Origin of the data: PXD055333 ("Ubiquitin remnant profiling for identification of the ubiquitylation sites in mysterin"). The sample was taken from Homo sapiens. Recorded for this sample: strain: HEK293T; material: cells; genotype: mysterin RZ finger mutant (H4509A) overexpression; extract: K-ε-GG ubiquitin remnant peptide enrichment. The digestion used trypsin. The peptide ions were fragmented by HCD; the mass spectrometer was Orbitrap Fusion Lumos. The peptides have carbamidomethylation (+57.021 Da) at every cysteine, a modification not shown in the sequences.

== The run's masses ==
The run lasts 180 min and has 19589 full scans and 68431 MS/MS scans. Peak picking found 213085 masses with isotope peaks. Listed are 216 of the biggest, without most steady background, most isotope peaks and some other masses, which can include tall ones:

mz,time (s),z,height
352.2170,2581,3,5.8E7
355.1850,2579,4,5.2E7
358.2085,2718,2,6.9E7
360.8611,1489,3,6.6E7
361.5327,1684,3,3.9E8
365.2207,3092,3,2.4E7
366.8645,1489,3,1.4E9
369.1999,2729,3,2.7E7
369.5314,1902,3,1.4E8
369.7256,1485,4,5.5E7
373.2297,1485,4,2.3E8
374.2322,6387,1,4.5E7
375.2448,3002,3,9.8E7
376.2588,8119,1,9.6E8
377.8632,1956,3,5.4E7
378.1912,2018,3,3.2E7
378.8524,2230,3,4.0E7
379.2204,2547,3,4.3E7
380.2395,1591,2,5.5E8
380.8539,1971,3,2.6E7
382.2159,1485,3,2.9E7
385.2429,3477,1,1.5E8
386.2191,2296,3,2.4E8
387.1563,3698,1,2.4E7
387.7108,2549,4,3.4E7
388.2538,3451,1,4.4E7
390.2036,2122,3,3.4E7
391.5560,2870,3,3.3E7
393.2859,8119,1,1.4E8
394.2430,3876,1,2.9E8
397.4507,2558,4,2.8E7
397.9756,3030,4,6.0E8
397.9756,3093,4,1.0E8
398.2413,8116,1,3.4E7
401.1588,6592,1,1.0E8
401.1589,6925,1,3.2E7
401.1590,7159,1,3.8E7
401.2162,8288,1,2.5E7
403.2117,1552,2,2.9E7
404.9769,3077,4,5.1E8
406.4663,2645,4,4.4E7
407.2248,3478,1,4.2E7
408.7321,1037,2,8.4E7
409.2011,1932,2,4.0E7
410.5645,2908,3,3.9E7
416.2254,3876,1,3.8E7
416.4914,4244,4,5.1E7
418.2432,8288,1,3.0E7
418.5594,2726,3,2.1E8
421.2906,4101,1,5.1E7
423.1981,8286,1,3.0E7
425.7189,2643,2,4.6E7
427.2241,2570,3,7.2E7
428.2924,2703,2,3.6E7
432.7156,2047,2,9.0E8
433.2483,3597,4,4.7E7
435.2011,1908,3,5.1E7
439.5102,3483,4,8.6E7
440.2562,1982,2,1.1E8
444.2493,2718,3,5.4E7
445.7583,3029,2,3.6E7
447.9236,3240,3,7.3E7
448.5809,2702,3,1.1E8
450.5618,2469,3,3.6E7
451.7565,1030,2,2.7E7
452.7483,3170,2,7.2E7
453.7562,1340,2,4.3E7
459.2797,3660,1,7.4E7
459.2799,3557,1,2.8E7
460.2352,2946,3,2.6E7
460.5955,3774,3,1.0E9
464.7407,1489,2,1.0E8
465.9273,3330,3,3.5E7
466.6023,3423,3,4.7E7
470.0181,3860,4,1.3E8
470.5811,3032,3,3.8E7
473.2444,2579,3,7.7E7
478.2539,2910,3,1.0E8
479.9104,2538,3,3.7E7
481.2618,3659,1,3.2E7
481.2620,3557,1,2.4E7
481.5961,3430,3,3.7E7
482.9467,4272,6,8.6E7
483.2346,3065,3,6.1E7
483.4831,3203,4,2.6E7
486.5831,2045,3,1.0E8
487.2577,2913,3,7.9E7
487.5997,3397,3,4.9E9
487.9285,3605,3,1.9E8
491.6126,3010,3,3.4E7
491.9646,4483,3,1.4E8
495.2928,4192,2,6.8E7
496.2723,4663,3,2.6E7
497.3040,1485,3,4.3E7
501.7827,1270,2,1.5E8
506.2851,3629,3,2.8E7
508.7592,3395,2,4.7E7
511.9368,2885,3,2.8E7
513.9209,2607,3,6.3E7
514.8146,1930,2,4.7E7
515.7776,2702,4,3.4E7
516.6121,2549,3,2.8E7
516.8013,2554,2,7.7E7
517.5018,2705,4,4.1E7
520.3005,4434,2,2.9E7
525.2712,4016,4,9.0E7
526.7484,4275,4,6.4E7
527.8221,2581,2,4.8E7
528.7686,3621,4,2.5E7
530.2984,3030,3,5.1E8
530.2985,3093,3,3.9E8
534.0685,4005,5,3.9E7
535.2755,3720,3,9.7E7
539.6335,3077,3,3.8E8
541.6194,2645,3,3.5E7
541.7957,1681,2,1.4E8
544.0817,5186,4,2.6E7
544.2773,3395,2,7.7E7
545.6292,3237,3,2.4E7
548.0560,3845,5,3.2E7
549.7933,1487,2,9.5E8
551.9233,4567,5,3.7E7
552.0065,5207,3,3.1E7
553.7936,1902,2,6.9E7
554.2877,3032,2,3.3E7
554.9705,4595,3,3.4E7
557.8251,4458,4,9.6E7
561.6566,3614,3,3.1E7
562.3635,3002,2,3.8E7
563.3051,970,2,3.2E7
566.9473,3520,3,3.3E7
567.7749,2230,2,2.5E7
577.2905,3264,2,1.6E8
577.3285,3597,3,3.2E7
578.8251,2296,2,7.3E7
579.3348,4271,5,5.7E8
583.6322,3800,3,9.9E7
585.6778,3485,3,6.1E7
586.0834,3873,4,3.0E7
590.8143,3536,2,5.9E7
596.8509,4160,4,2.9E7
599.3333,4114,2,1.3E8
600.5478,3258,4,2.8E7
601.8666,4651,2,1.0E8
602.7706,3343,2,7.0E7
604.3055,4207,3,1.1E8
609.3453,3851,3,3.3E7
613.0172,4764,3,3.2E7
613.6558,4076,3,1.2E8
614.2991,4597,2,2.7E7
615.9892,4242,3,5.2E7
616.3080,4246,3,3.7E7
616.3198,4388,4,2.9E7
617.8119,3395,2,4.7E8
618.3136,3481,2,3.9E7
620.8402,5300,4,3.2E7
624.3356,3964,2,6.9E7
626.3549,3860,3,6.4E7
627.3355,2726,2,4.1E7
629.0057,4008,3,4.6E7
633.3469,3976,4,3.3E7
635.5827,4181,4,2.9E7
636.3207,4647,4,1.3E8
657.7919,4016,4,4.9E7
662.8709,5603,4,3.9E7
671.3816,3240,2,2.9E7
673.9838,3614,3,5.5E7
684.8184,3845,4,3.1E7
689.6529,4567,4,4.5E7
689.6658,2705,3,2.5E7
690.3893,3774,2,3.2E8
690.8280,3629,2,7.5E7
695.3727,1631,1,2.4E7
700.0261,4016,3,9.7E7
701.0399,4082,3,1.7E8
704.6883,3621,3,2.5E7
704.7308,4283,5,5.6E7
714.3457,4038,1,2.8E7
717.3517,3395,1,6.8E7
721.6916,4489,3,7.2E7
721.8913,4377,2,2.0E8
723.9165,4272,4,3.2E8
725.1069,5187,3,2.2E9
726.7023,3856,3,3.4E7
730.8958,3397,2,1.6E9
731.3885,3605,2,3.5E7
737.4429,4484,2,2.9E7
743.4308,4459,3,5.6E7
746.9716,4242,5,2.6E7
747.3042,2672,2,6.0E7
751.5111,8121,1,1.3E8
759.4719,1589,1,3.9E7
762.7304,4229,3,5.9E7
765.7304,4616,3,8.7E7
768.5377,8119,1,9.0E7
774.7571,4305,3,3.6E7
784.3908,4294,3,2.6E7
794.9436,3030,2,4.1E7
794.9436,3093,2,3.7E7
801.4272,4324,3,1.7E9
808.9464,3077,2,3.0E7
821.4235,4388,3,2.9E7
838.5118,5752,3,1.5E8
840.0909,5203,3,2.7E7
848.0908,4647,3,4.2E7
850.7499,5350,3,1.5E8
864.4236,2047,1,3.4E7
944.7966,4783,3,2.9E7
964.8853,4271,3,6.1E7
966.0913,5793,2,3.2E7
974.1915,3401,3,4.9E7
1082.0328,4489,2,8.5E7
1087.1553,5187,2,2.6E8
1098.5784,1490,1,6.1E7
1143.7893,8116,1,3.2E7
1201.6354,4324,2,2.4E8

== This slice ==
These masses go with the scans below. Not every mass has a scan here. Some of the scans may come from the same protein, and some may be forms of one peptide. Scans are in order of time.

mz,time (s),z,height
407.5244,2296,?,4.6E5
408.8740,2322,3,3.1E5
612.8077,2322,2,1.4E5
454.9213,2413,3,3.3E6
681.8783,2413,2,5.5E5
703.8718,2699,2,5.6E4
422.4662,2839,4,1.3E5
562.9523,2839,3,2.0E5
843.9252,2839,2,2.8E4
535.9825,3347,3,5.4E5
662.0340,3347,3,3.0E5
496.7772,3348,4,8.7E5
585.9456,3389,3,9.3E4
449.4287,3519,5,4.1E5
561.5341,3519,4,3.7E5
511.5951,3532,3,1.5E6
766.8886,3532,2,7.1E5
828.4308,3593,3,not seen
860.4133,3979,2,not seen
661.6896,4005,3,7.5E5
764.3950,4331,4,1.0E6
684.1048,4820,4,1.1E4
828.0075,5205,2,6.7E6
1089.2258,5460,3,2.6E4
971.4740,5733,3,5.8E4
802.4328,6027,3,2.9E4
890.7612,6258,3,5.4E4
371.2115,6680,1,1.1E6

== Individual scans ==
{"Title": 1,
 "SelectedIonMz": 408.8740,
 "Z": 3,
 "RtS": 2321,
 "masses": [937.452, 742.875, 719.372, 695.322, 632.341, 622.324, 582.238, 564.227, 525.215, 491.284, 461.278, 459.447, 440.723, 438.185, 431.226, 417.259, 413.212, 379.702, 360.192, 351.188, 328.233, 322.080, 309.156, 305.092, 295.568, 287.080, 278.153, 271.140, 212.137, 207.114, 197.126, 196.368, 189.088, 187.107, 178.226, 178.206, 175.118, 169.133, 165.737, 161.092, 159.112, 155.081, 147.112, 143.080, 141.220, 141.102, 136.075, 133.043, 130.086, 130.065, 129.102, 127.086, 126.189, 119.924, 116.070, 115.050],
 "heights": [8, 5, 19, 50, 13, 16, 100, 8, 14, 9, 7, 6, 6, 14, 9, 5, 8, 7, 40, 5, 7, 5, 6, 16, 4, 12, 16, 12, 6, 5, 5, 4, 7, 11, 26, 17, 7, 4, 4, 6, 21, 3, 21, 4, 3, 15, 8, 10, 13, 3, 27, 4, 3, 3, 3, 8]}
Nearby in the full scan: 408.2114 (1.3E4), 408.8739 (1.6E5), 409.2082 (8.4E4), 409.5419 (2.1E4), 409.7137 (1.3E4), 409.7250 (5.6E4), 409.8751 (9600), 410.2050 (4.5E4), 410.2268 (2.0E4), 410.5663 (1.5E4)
Rank 1: VSTK[+114.0429]IGSCMK - 99%
Annotated peaks:
- 129.102: y1-18
- 130.086: y1-17
- 133.043: Imm-C(cam)
- 147.112: y1
- 159.112: a2
- 161.092: int. ST-28
- 187.107: b2
- 189.088: int. ST
- 278.153: y2
- 287.080: int. GSC-18
- 305.092: int. GSC
- 413.212: int. STK[+114.0429]-18
- 431.226: int. STK[+114.0429]
- 438.185: y3
- 525.215: y4
- 564.227: y5-18
- 582.238: y5
- 695.322: y6
- 937.452: y7

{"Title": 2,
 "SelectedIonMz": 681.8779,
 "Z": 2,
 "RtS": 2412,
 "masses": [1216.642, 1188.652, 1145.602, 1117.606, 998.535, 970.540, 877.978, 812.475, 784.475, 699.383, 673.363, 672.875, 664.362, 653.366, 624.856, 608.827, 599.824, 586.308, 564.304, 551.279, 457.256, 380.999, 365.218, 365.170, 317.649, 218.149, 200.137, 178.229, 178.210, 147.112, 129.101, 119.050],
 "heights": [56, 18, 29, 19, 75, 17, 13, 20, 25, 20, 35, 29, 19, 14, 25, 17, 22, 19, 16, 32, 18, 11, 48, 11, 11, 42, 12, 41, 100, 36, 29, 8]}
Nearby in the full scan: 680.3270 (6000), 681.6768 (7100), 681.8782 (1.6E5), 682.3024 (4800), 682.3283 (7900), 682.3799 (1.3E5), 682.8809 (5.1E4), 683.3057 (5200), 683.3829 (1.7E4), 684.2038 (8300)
Rank 1: RAAASK[+114.0429]LGEFAK - 99%
Annotated peaks:
- 129.101: y1-18
- 147.112: y1
- 200.137: y2-18
- 218.149: y2
- 365.218: y3
- 457.256: b5
- 551.279: y5
- 564.304: b10-18(2+)
- 599.824: b11-18(2+)
- 608.827: b11(2+)
- 664.362: y6
- 672.875: p-18(2+)
- 673.363: p-17(2+)
- 699.383: b6
- 784.475: a7
- 812.475: b7
- 970.540: a9
- 998.535: b9
- 1117.606: y10-18
- 1145.602: b10
- 1188.652: a11
- 1216.642: b11

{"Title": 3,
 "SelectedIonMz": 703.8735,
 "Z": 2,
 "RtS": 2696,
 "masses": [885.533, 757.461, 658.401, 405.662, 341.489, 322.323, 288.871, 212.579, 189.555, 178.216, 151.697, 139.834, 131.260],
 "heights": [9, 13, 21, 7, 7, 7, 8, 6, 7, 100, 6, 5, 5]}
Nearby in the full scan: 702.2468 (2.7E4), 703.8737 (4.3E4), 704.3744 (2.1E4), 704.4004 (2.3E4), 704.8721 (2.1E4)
Rank 1: GYTAEQVAAVK[+114.0429]R - 90%
Annotated peaks:
- 658.401: y5
- 757.461: y6
- 885.533: y7

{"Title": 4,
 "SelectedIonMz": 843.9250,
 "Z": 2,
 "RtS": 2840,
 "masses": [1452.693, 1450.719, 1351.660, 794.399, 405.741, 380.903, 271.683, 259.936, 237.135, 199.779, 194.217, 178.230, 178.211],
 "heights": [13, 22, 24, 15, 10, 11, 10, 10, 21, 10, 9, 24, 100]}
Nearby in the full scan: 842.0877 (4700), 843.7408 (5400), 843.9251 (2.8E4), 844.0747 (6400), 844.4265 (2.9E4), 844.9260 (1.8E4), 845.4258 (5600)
Rank 1: VHVDCMTSQK[+114.0429]LVR - 90%
Annotated peaks:
- 237.135: b2
- 794.399: y12(2+)
- 1351.660: y10
- 1450.719: y11

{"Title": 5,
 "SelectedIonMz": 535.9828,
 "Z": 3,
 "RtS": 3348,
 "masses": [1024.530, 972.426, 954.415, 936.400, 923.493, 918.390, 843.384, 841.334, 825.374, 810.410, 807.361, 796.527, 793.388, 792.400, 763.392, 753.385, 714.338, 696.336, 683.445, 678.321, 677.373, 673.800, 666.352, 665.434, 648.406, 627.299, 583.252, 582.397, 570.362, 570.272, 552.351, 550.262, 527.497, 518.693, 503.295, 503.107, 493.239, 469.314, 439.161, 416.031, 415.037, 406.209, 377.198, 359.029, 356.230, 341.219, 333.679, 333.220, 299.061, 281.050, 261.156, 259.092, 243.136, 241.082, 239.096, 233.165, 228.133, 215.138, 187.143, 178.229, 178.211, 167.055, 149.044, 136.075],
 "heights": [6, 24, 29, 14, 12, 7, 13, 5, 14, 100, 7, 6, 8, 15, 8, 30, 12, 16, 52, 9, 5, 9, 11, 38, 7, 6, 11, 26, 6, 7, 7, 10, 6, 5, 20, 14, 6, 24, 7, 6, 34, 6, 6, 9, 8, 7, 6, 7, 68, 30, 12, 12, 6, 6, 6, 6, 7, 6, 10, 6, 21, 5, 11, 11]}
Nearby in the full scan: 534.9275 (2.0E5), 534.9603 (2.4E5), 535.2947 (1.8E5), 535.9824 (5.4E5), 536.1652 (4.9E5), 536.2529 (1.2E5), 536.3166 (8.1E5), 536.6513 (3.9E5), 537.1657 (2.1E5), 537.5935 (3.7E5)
Rank 1: KNILLTIGSYK[+114.0429]NK - 65%; KNILLTIGSYKNK[+114.0429] - 30%
The site of the modification is ambiguous.
Annotated peaks under the best match:
- 136.075: Imm-Y
- 187.143: int. LT-28
- 215.138: int. LT
- 228.133: int. NI
- 261.156: y2
- 333.220: b6-18(2+)
- 333.679: y4(2+)
- 341.219: int. NIL
- 356.230: b3
- 377.198: y5(2+)
- 406.209: int. YK[+114.0429]
- 469.314: b4
- 493.239: int. SYK[+114.0429]
- 503.295: y3
- 550.262: int. GSYK[+114.0429]
- 582.397: b5
- 665.434: b6-18
- 666.352: y4
- 683.445: b6
- 753.385: y5
- 792.400: y6-18
- 793.388: y6-17
- 796.527: b7
- 810.410: y6
- 923.493: y7
- 1024.530: y8

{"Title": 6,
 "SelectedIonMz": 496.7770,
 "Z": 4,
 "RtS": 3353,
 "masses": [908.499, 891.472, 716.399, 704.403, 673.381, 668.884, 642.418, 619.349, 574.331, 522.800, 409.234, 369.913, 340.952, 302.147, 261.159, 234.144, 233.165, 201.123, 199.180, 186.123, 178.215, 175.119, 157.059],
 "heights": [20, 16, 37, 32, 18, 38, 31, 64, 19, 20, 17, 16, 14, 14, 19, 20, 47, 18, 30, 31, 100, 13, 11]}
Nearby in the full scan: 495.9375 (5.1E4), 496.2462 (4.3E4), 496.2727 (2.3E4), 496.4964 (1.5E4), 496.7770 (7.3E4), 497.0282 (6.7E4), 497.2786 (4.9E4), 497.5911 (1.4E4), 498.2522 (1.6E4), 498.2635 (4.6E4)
Rank 1: FLSSAAAVSK[+114.0429]EHPVVISK - 90%
Annotated peaks:
- 233.165: a2
- 234.144: y2
- 261.159: b2
- 619.349: y10(2+)
- 642.418: y6
- 668.884: y11(2+)
- 704.403: y12(2+)

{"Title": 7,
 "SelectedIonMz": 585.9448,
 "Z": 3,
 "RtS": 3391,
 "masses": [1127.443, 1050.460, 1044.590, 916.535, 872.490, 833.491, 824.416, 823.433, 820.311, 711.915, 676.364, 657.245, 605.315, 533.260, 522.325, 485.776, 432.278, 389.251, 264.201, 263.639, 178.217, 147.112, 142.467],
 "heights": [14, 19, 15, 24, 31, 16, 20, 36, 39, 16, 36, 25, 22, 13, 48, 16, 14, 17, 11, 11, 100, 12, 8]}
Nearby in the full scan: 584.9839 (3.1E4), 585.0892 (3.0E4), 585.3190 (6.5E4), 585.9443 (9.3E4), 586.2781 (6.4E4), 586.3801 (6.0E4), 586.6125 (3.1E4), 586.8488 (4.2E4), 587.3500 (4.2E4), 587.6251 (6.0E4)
Rank 1: HMEVCYIFASEK[+114.0429]K - 95%
Annotated peaks:
- 147.112: y1
- 389.251: y2
- 605.315: y4
- 657.245: b5
- 676.364: y5
- 820.311: b6
- 823.433: y6

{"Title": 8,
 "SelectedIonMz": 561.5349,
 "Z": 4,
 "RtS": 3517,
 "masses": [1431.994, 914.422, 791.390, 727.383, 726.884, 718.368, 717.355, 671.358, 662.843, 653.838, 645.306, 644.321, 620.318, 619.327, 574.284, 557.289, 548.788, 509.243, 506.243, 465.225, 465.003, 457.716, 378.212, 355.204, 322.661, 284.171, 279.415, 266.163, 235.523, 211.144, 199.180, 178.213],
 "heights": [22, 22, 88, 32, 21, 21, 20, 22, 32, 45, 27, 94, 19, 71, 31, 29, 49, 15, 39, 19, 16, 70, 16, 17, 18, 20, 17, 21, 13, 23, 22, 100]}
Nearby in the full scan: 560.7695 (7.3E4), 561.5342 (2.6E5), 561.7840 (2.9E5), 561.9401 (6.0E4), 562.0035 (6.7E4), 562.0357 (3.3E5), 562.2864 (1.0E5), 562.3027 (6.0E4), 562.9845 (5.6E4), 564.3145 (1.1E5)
Rank 1: HK[+114.0429]GHPQDPLLSQFSAMAHK - 99%
Annotated peaks:
- 211.144: int. PL
- 266.163: y2-18
- 284.171: y2
- 322.661: y6(2+)
- 355.204: y3
- 457.716: b7(2+)
- 506.243: b8(2+)
- 557.289: y5
- 574.284: b4
- 619.327: b10(2+)
- 644.321: y6
- 653.838: b11-18(2+)
- 662.843: b11(2+)
- 718.368: b12-17(2+)
- 791.390: y7
- 914.422: b7

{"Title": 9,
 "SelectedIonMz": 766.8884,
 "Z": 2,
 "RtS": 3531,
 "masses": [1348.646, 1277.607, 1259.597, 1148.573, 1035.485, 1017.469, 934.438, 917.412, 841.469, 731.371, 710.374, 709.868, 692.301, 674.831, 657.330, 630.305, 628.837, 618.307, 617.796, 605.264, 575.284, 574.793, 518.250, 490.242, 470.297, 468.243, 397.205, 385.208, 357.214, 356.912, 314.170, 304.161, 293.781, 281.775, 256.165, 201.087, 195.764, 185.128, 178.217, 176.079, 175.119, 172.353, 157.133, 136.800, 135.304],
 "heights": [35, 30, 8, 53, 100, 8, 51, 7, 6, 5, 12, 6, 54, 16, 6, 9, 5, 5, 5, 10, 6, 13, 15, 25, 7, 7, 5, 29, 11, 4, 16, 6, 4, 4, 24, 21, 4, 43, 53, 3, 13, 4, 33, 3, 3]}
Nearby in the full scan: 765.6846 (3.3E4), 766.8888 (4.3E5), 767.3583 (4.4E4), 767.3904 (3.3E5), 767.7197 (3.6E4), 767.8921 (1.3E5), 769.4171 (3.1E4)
Rank 1: ALAELTK[+114.0429]SDWER - 99%
Annotated peaks:
- 157.133: a2
- 175.119: y1
- 185.128: b2
- 201.087: int. AE
- 256.165: b3
- 304.161: y2
- 314.170: int. LAE
- 357.214: a4
- 385.208: b4
- 490.242: y3
- 518.250: y7(2+)
- 574.793: y8(2+)
- 605.264: y4
- 630.305: y9-18(2+)
- 674.831: y10(2+)
- 692.301: y5
- 731.371: y11(2+)
- 841.469: b7
- 917.412: y6-17
- 934.438: y6
- 1017.469: y7-18
- 1035.485: y7
- 1148.573: y8
- 1259.597: y9-18
- 1277.607: y9
- 1348.646: y10

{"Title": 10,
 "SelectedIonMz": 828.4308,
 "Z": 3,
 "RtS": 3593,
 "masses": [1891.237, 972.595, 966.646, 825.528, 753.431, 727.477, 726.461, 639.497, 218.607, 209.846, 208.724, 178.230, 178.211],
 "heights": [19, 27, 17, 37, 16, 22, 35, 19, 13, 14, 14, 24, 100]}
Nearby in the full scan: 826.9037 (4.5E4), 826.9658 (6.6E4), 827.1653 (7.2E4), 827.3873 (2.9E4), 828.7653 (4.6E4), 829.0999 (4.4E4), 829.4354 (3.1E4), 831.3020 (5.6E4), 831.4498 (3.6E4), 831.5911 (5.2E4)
Rank 1: AISHEHSPSDLEAHFVPLVK[+114.0429]R - 60%; something unlisted - 40%
Annotated peaks:
- 726.461: y5
- 825.528: y6
- 972.595: y7

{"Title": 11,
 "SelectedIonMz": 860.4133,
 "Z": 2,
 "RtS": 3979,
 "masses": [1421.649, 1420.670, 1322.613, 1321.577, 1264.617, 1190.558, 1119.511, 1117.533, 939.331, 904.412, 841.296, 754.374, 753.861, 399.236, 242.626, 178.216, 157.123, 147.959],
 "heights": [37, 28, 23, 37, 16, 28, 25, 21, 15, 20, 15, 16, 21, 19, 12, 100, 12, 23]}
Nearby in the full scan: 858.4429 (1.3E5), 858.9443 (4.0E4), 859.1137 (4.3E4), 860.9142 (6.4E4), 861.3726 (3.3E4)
Rank 1: GK[+114.0429]VMASMFYEVSTR - 90%
Annotated peaks:
- 399.236: b3
- 754.374: y6
- 1119.511: y9
- 1190.558: y10
- 1321.577: y11
- 1420.670: y12

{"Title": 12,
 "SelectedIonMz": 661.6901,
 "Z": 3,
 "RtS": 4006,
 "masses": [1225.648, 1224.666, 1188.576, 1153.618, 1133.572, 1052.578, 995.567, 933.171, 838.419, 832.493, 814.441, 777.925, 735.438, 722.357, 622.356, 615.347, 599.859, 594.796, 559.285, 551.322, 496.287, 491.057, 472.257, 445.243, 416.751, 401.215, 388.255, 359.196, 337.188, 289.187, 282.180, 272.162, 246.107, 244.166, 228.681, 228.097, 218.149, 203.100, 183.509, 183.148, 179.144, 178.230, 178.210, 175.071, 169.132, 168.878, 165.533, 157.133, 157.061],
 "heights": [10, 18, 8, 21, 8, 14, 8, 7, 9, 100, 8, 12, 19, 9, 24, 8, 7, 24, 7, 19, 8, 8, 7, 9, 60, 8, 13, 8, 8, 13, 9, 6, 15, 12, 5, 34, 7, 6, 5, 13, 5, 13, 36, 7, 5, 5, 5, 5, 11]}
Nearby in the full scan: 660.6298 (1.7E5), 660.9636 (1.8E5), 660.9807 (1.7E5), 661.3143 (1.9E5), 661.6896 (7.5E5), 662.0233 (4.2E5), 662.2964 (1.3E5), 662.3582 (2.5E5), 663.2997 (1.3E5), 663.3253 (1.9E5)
Rank 1: SSALASK[+114.0429]ATGYPLAYVAAK - 99%
Annotated peaks:
- 157.061: b2-18
- 175.071: b2
- 218.149: y2
- 228.097: b3-18
- 246.107: b3
- 272.162: y3-17
- 282.180: int. PLA
- 289.187: y3
- 359.196: b4
- 388.255: y4
- 401.215: int. ASK[+114.0429]
- 416.751: y8(2+)
- 445.243: int. YPLA
- 551.322: y5
- 615.347: int. PLAYVA
- 622.356: y6
- 735.438: y7
- 832.493: y8
- 995.567: y9
- 1052.578: y10
- 1133.572: b11-18
- 1153.618: y11
- 1224.666: y12

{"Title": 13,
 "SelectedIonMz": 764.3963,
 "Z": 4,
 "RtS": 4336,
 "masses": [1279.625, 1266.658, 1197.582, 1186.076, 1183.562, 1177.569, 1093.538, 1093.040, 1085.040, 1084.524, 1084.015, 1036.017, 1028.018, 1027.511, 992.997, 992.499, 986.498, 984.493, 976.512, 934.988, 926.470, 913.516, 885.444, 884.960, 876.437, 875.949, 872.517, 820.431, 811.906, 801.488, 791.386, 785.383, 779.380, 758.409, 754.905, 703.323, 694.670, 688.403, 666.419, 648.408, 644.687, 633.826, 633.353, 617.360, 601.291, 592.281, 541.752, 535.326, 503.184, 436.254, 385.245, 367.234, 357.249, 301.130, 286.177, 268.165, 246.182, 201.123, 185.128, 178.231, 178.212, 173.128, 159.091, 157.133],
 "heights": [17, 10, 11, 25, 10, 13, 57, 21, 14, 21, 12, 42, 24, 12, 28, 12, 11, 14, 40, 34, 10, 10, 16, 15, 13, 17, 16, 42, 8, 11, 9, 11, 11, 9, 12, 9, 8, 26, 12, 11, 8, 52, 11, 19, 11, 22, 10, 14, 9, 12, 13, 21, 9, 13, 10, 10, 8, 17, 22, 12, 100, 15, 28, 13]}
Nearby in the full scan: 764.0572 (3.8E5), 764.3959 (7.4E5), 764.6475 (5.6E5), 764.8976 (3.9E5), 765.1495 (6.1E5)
Rank 1: LATVISVWNSDTQNPYHQQALAEK[+114.0429]VK - 90%; LATVISVWNSDTQNPYHQQALAEKVK[+114.0429] - 5%
The site of the modification is ambiguous.
Annotated peaks under the best match:
- 157.133: a2
- 159.091: Imm-W
- 173.128: int. TV-28
- 185.128: b2
- 201.123: int. TV
- 246.182: y2
- 268.165: b3-18
- 286.177: b3
- 301.130: int. WN
- 357.249: a4
- 367.234: b4-18
- 385.245: b4
- 617.360: y4
- 633.353: y10(2+)
- 666.419: b7-18
- 688.403: y5
- 754.905: y12-17(2+)
- 801.488: y6
- 820.431: y13(2+)
- 872.517: y7
- 875.949: y14-17(2+)
- 926.470: y15-17(2+)
- 934.988: y15(2+)
- 992.499: y16(2+)
- 992.997: y16(2+)+i
- 1027.511: y17-17(2+)
- 1028.018: y17-17(2+)+i
- 1036.017: y17(2+)
- 1084.524: y18-17(2+)
- 1093.040: y18(2+)
- 1177.569: y19-17(2+)
- 1186.076: y19(2+)

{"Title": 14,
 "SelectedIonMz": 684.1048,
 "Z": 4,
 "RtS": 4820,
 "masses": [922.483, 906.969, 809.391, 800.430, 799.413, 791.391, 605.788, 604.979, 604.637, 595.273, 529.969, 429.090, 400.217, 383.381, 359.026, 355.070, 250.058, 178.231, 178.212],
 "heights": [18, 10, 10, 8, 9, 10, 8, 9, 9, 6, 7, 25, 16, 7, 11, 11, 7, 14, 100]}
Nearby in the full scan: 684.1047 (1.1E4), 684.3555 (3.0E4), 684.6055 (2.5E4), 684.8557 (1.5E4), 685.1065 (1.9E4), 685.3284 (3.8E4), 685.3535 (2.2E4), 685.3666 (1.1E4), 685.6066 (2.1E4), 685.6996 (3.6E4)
Rank 1: EWAHATIIPK[+114.0429]VLAMSGDPNYLHR - 60%; something unlisted - 40%
Annotated peaks:
- 400.217: y6(2+)
- 595.273: b5
- 604.637: y15(3+)
- 791.391: b7-18
- 799.413: y6
- 809.391: b7
- 922.483: b8

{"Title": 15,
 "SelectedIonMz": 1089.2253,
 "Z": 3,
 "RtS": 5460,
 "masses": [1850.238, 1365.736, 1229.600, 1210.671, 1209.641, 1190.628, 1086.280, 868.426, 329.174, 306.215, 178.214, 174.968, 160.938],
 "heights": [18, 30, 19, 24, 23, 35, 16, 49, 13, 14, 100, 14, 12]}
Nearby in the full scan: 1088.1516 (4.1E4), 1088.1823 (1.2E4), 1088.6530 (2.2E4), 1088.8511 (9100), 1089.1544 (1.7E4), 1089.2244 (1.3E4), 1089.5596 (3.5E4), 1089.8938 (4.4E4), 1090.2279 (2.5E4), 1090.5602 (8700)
Rank 1: VIM[+15.9949]GEEVEPVGLMTGSGVVGVK[+114.0429]VPQFSFSR - 30%; VIMGEEVEPVGLM[+15.9949]TGSGVVGVK[+114.0429]VPQFSFSR - 30%; something unlisted - 40%
The site of the modification is ambiguous.
Annotated peaks under the best match:
- 868.426: y7
- 1190.628: b23-18(2+)
- 1209.641: y9
- 1365.736: y11

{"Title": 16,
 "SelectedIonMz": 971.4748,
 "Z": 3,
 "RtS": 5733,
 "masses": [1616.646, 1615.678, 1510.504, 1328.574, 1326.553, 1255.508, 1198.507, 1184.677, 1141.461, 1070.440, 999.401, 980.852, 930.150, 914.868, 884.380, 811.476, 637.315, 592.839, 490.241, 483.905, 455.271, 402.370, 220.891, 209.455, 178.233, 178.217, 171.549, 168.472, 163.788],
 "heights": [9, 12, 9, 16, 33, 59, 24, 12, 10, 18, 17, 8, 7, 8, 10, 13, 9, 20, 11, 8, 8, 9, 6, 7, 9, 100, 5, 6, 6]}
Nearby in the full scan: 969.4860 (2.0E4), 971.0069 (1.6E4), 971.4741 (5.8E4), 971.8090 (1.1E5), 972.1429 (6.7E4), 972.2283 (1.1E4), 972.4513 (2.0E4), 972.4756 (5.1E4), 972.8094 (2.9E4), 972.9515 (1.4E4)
Rank 1: K[+114.0429]VIEINPYLLGTMAGGAADCSFWER - 99%
Annotated peaks:
- 490.241: y3
- 592.839: b9(2+)
- 637.315: y4
- 811.476: b6
- 884.380: y6
- 999.401: y7
- 1070.440: y8
- 1141.461: y9
- 1184.677: b9
- 1198.507: y10
- 1255.508: y11
- 1326.553: y12
- 1615.678: y15

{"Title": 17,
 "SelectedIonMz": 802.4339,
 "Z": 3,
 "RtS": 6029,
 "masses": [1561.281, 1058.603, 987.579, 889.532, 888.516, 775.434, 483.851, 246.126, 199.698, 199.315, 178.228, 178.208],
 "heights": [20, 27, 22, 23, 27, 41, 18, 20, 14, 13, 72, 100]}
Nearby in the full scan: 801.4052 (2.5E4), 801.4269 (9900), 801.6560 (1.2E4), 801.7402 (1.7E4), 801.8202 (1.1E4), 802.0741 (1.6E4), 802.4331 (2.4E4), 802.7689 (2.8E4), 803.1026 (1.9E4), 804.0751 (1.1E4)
Rank 1: CLGFSDK[+114.0429]QIALAVLSTELAVR - 60%; something unlisted - 40%
Annotated peaks:
- 246.126: a2
- 775.434: y7
- 888.516: y8
- 987.579: y9
- 1058.603: y10

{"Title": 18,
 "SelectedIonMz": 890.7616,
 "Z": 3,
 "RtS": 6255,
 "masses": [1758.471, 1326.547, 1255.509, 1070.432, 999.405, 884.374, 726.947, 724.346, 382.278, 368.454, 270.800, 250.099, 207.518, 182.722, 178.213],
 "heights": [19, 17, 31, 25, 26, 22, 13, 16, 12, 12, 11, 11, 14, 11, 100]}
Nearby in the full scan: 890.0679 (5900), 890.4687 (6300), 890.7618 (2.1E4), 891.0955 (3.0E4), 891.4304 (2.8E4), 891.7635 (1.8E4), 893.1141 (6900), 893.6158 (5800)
Relative to scan 16, this peptide measures about 242.14 Da lighter. Shared peaks include scan 16's y6, y7, y8, y11 and y12.
Rank 1: VIEINPYLLGTMAGGAADCSFWER - 90%
Annotated peaks:
- 724.346: y5
- 884.374: y6
- 999.405: y7
- 1070.432: y8
- 1255.509: y11
- 1326.547: y12

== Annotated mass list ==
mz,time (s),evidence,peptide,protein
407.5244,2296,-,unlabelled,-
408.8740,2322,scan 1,VSTK[+114.0429]IGSCMK,CAD
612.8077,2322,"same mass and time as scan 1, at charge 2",VSTK[+114.0429]IGSCMK,CAD
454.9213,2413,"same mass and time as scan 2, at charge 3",RAAASK[+114.0429]LGEFAK,PPP2R1A (or a close relative)
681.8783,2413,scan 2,RAAASK[+114.0429]LGEFAK,PPP2R1A (or a close relative)
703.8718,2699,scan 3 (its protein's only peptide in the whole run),GYTAEQVAAVK[+114.0429]R,DNAJB12 (rests on one peptide)
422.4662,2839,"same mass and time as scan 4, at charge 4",VHVDCMTSQK[+114.0429]LVR,CAD
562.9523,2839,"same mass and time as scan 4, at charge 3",VHVDCMTSQK[+114.0429]LVR,CAD
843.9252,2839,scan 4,VHVDCMTSQK[+114.0429]LVR,CAD
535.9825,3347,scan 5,KNILLTIGSYK[+114.0429]NK (site uncertain),CAD
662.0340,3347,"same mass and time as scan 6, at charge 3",FLSSAAAVSK[+114.0429]EHPVVISK,CAD
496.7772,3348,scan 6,FLSSAAAVSK[+114.0429]EHPVVISK,CAD
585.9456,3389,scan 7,HMEVCYIFASEK[+114.0429]K,GEMIN4
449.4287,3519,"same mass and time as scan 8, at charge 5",HK[+114.0429]GHPQDPLLSQFSAMAHK,GEMIN4
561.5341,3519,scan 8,HK[+114.0429]GHPQDPLLSQFSAMAHK,GEMIN4
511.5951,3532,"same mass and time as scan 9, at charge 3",ALAELTK[+114.0429]SDWER,GEMIN4
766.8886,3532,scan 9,ALAELTK[+114.0429]SDWER,GEMIN4
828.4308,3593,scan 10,AISHEHSPSDLEAHFVPLVK[+114.0429]R (uncertain),"PPP2R1A, if the peptide is right"
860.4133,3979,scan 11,GK[+114.0429]VMASMFYEVSTR,CAD
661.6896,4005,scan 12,SSALASK[+114.0429]ATGYPLAYVAAK,CAD
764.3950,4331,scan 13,LATVISVWNSDTQNPYHQQALAEK[+114.0429]VK (site uncertain),GEMIN4
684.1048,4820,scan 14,EWAHATIIPK[+114.0429]VLAMSGDPNYLHR (uncertain),"PPP2R1A, if the peptide is right"
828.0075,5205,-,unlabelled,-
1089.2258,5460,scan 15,VIM[+15.9949]GEEVEPVGLMTGSGVVGVK[+114.0429]VPQFSFSR (only a guess),"CAD, if the peptide is right"
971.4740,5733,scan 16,K[+114.0429]VIEINPYLLGTMAGGAADCSFWER,PSMB5
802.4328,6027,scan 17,CLGFSDK[+114.0429]QIALAVLSTELAVR (uncertain),"CAD, if the peptide is right"
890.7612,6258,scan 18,VIEINPYLLGTMAGGAADCSFWER,PSMB5
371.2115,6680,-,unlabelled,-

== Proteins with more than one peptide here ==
- Scans 1, 4, 5, 6, 11 and 12: 6 peptides of Multifunctional protein CAD (CAD, P27708). These scans cover residues 690-708, 751-760, 1110-1127, 1313-1325, 1451-1463 and 1962-1975 of its 2225 residues. Scans 15 and 17 may belong here too.
- Scans 7, 8, 9 and 13: 4 peptides of Gem-associated protein 4 (GEMIN4, P57678). These scans cover residues 30-41, 170-188, 269-294 and 418-430 of its 1058 residues.
- Scans 16 and 18: 2 peptides of Proteasome subunit beta type-5 (PSMB5, P28074). These scans cover residues 92-116 of its 263 residues.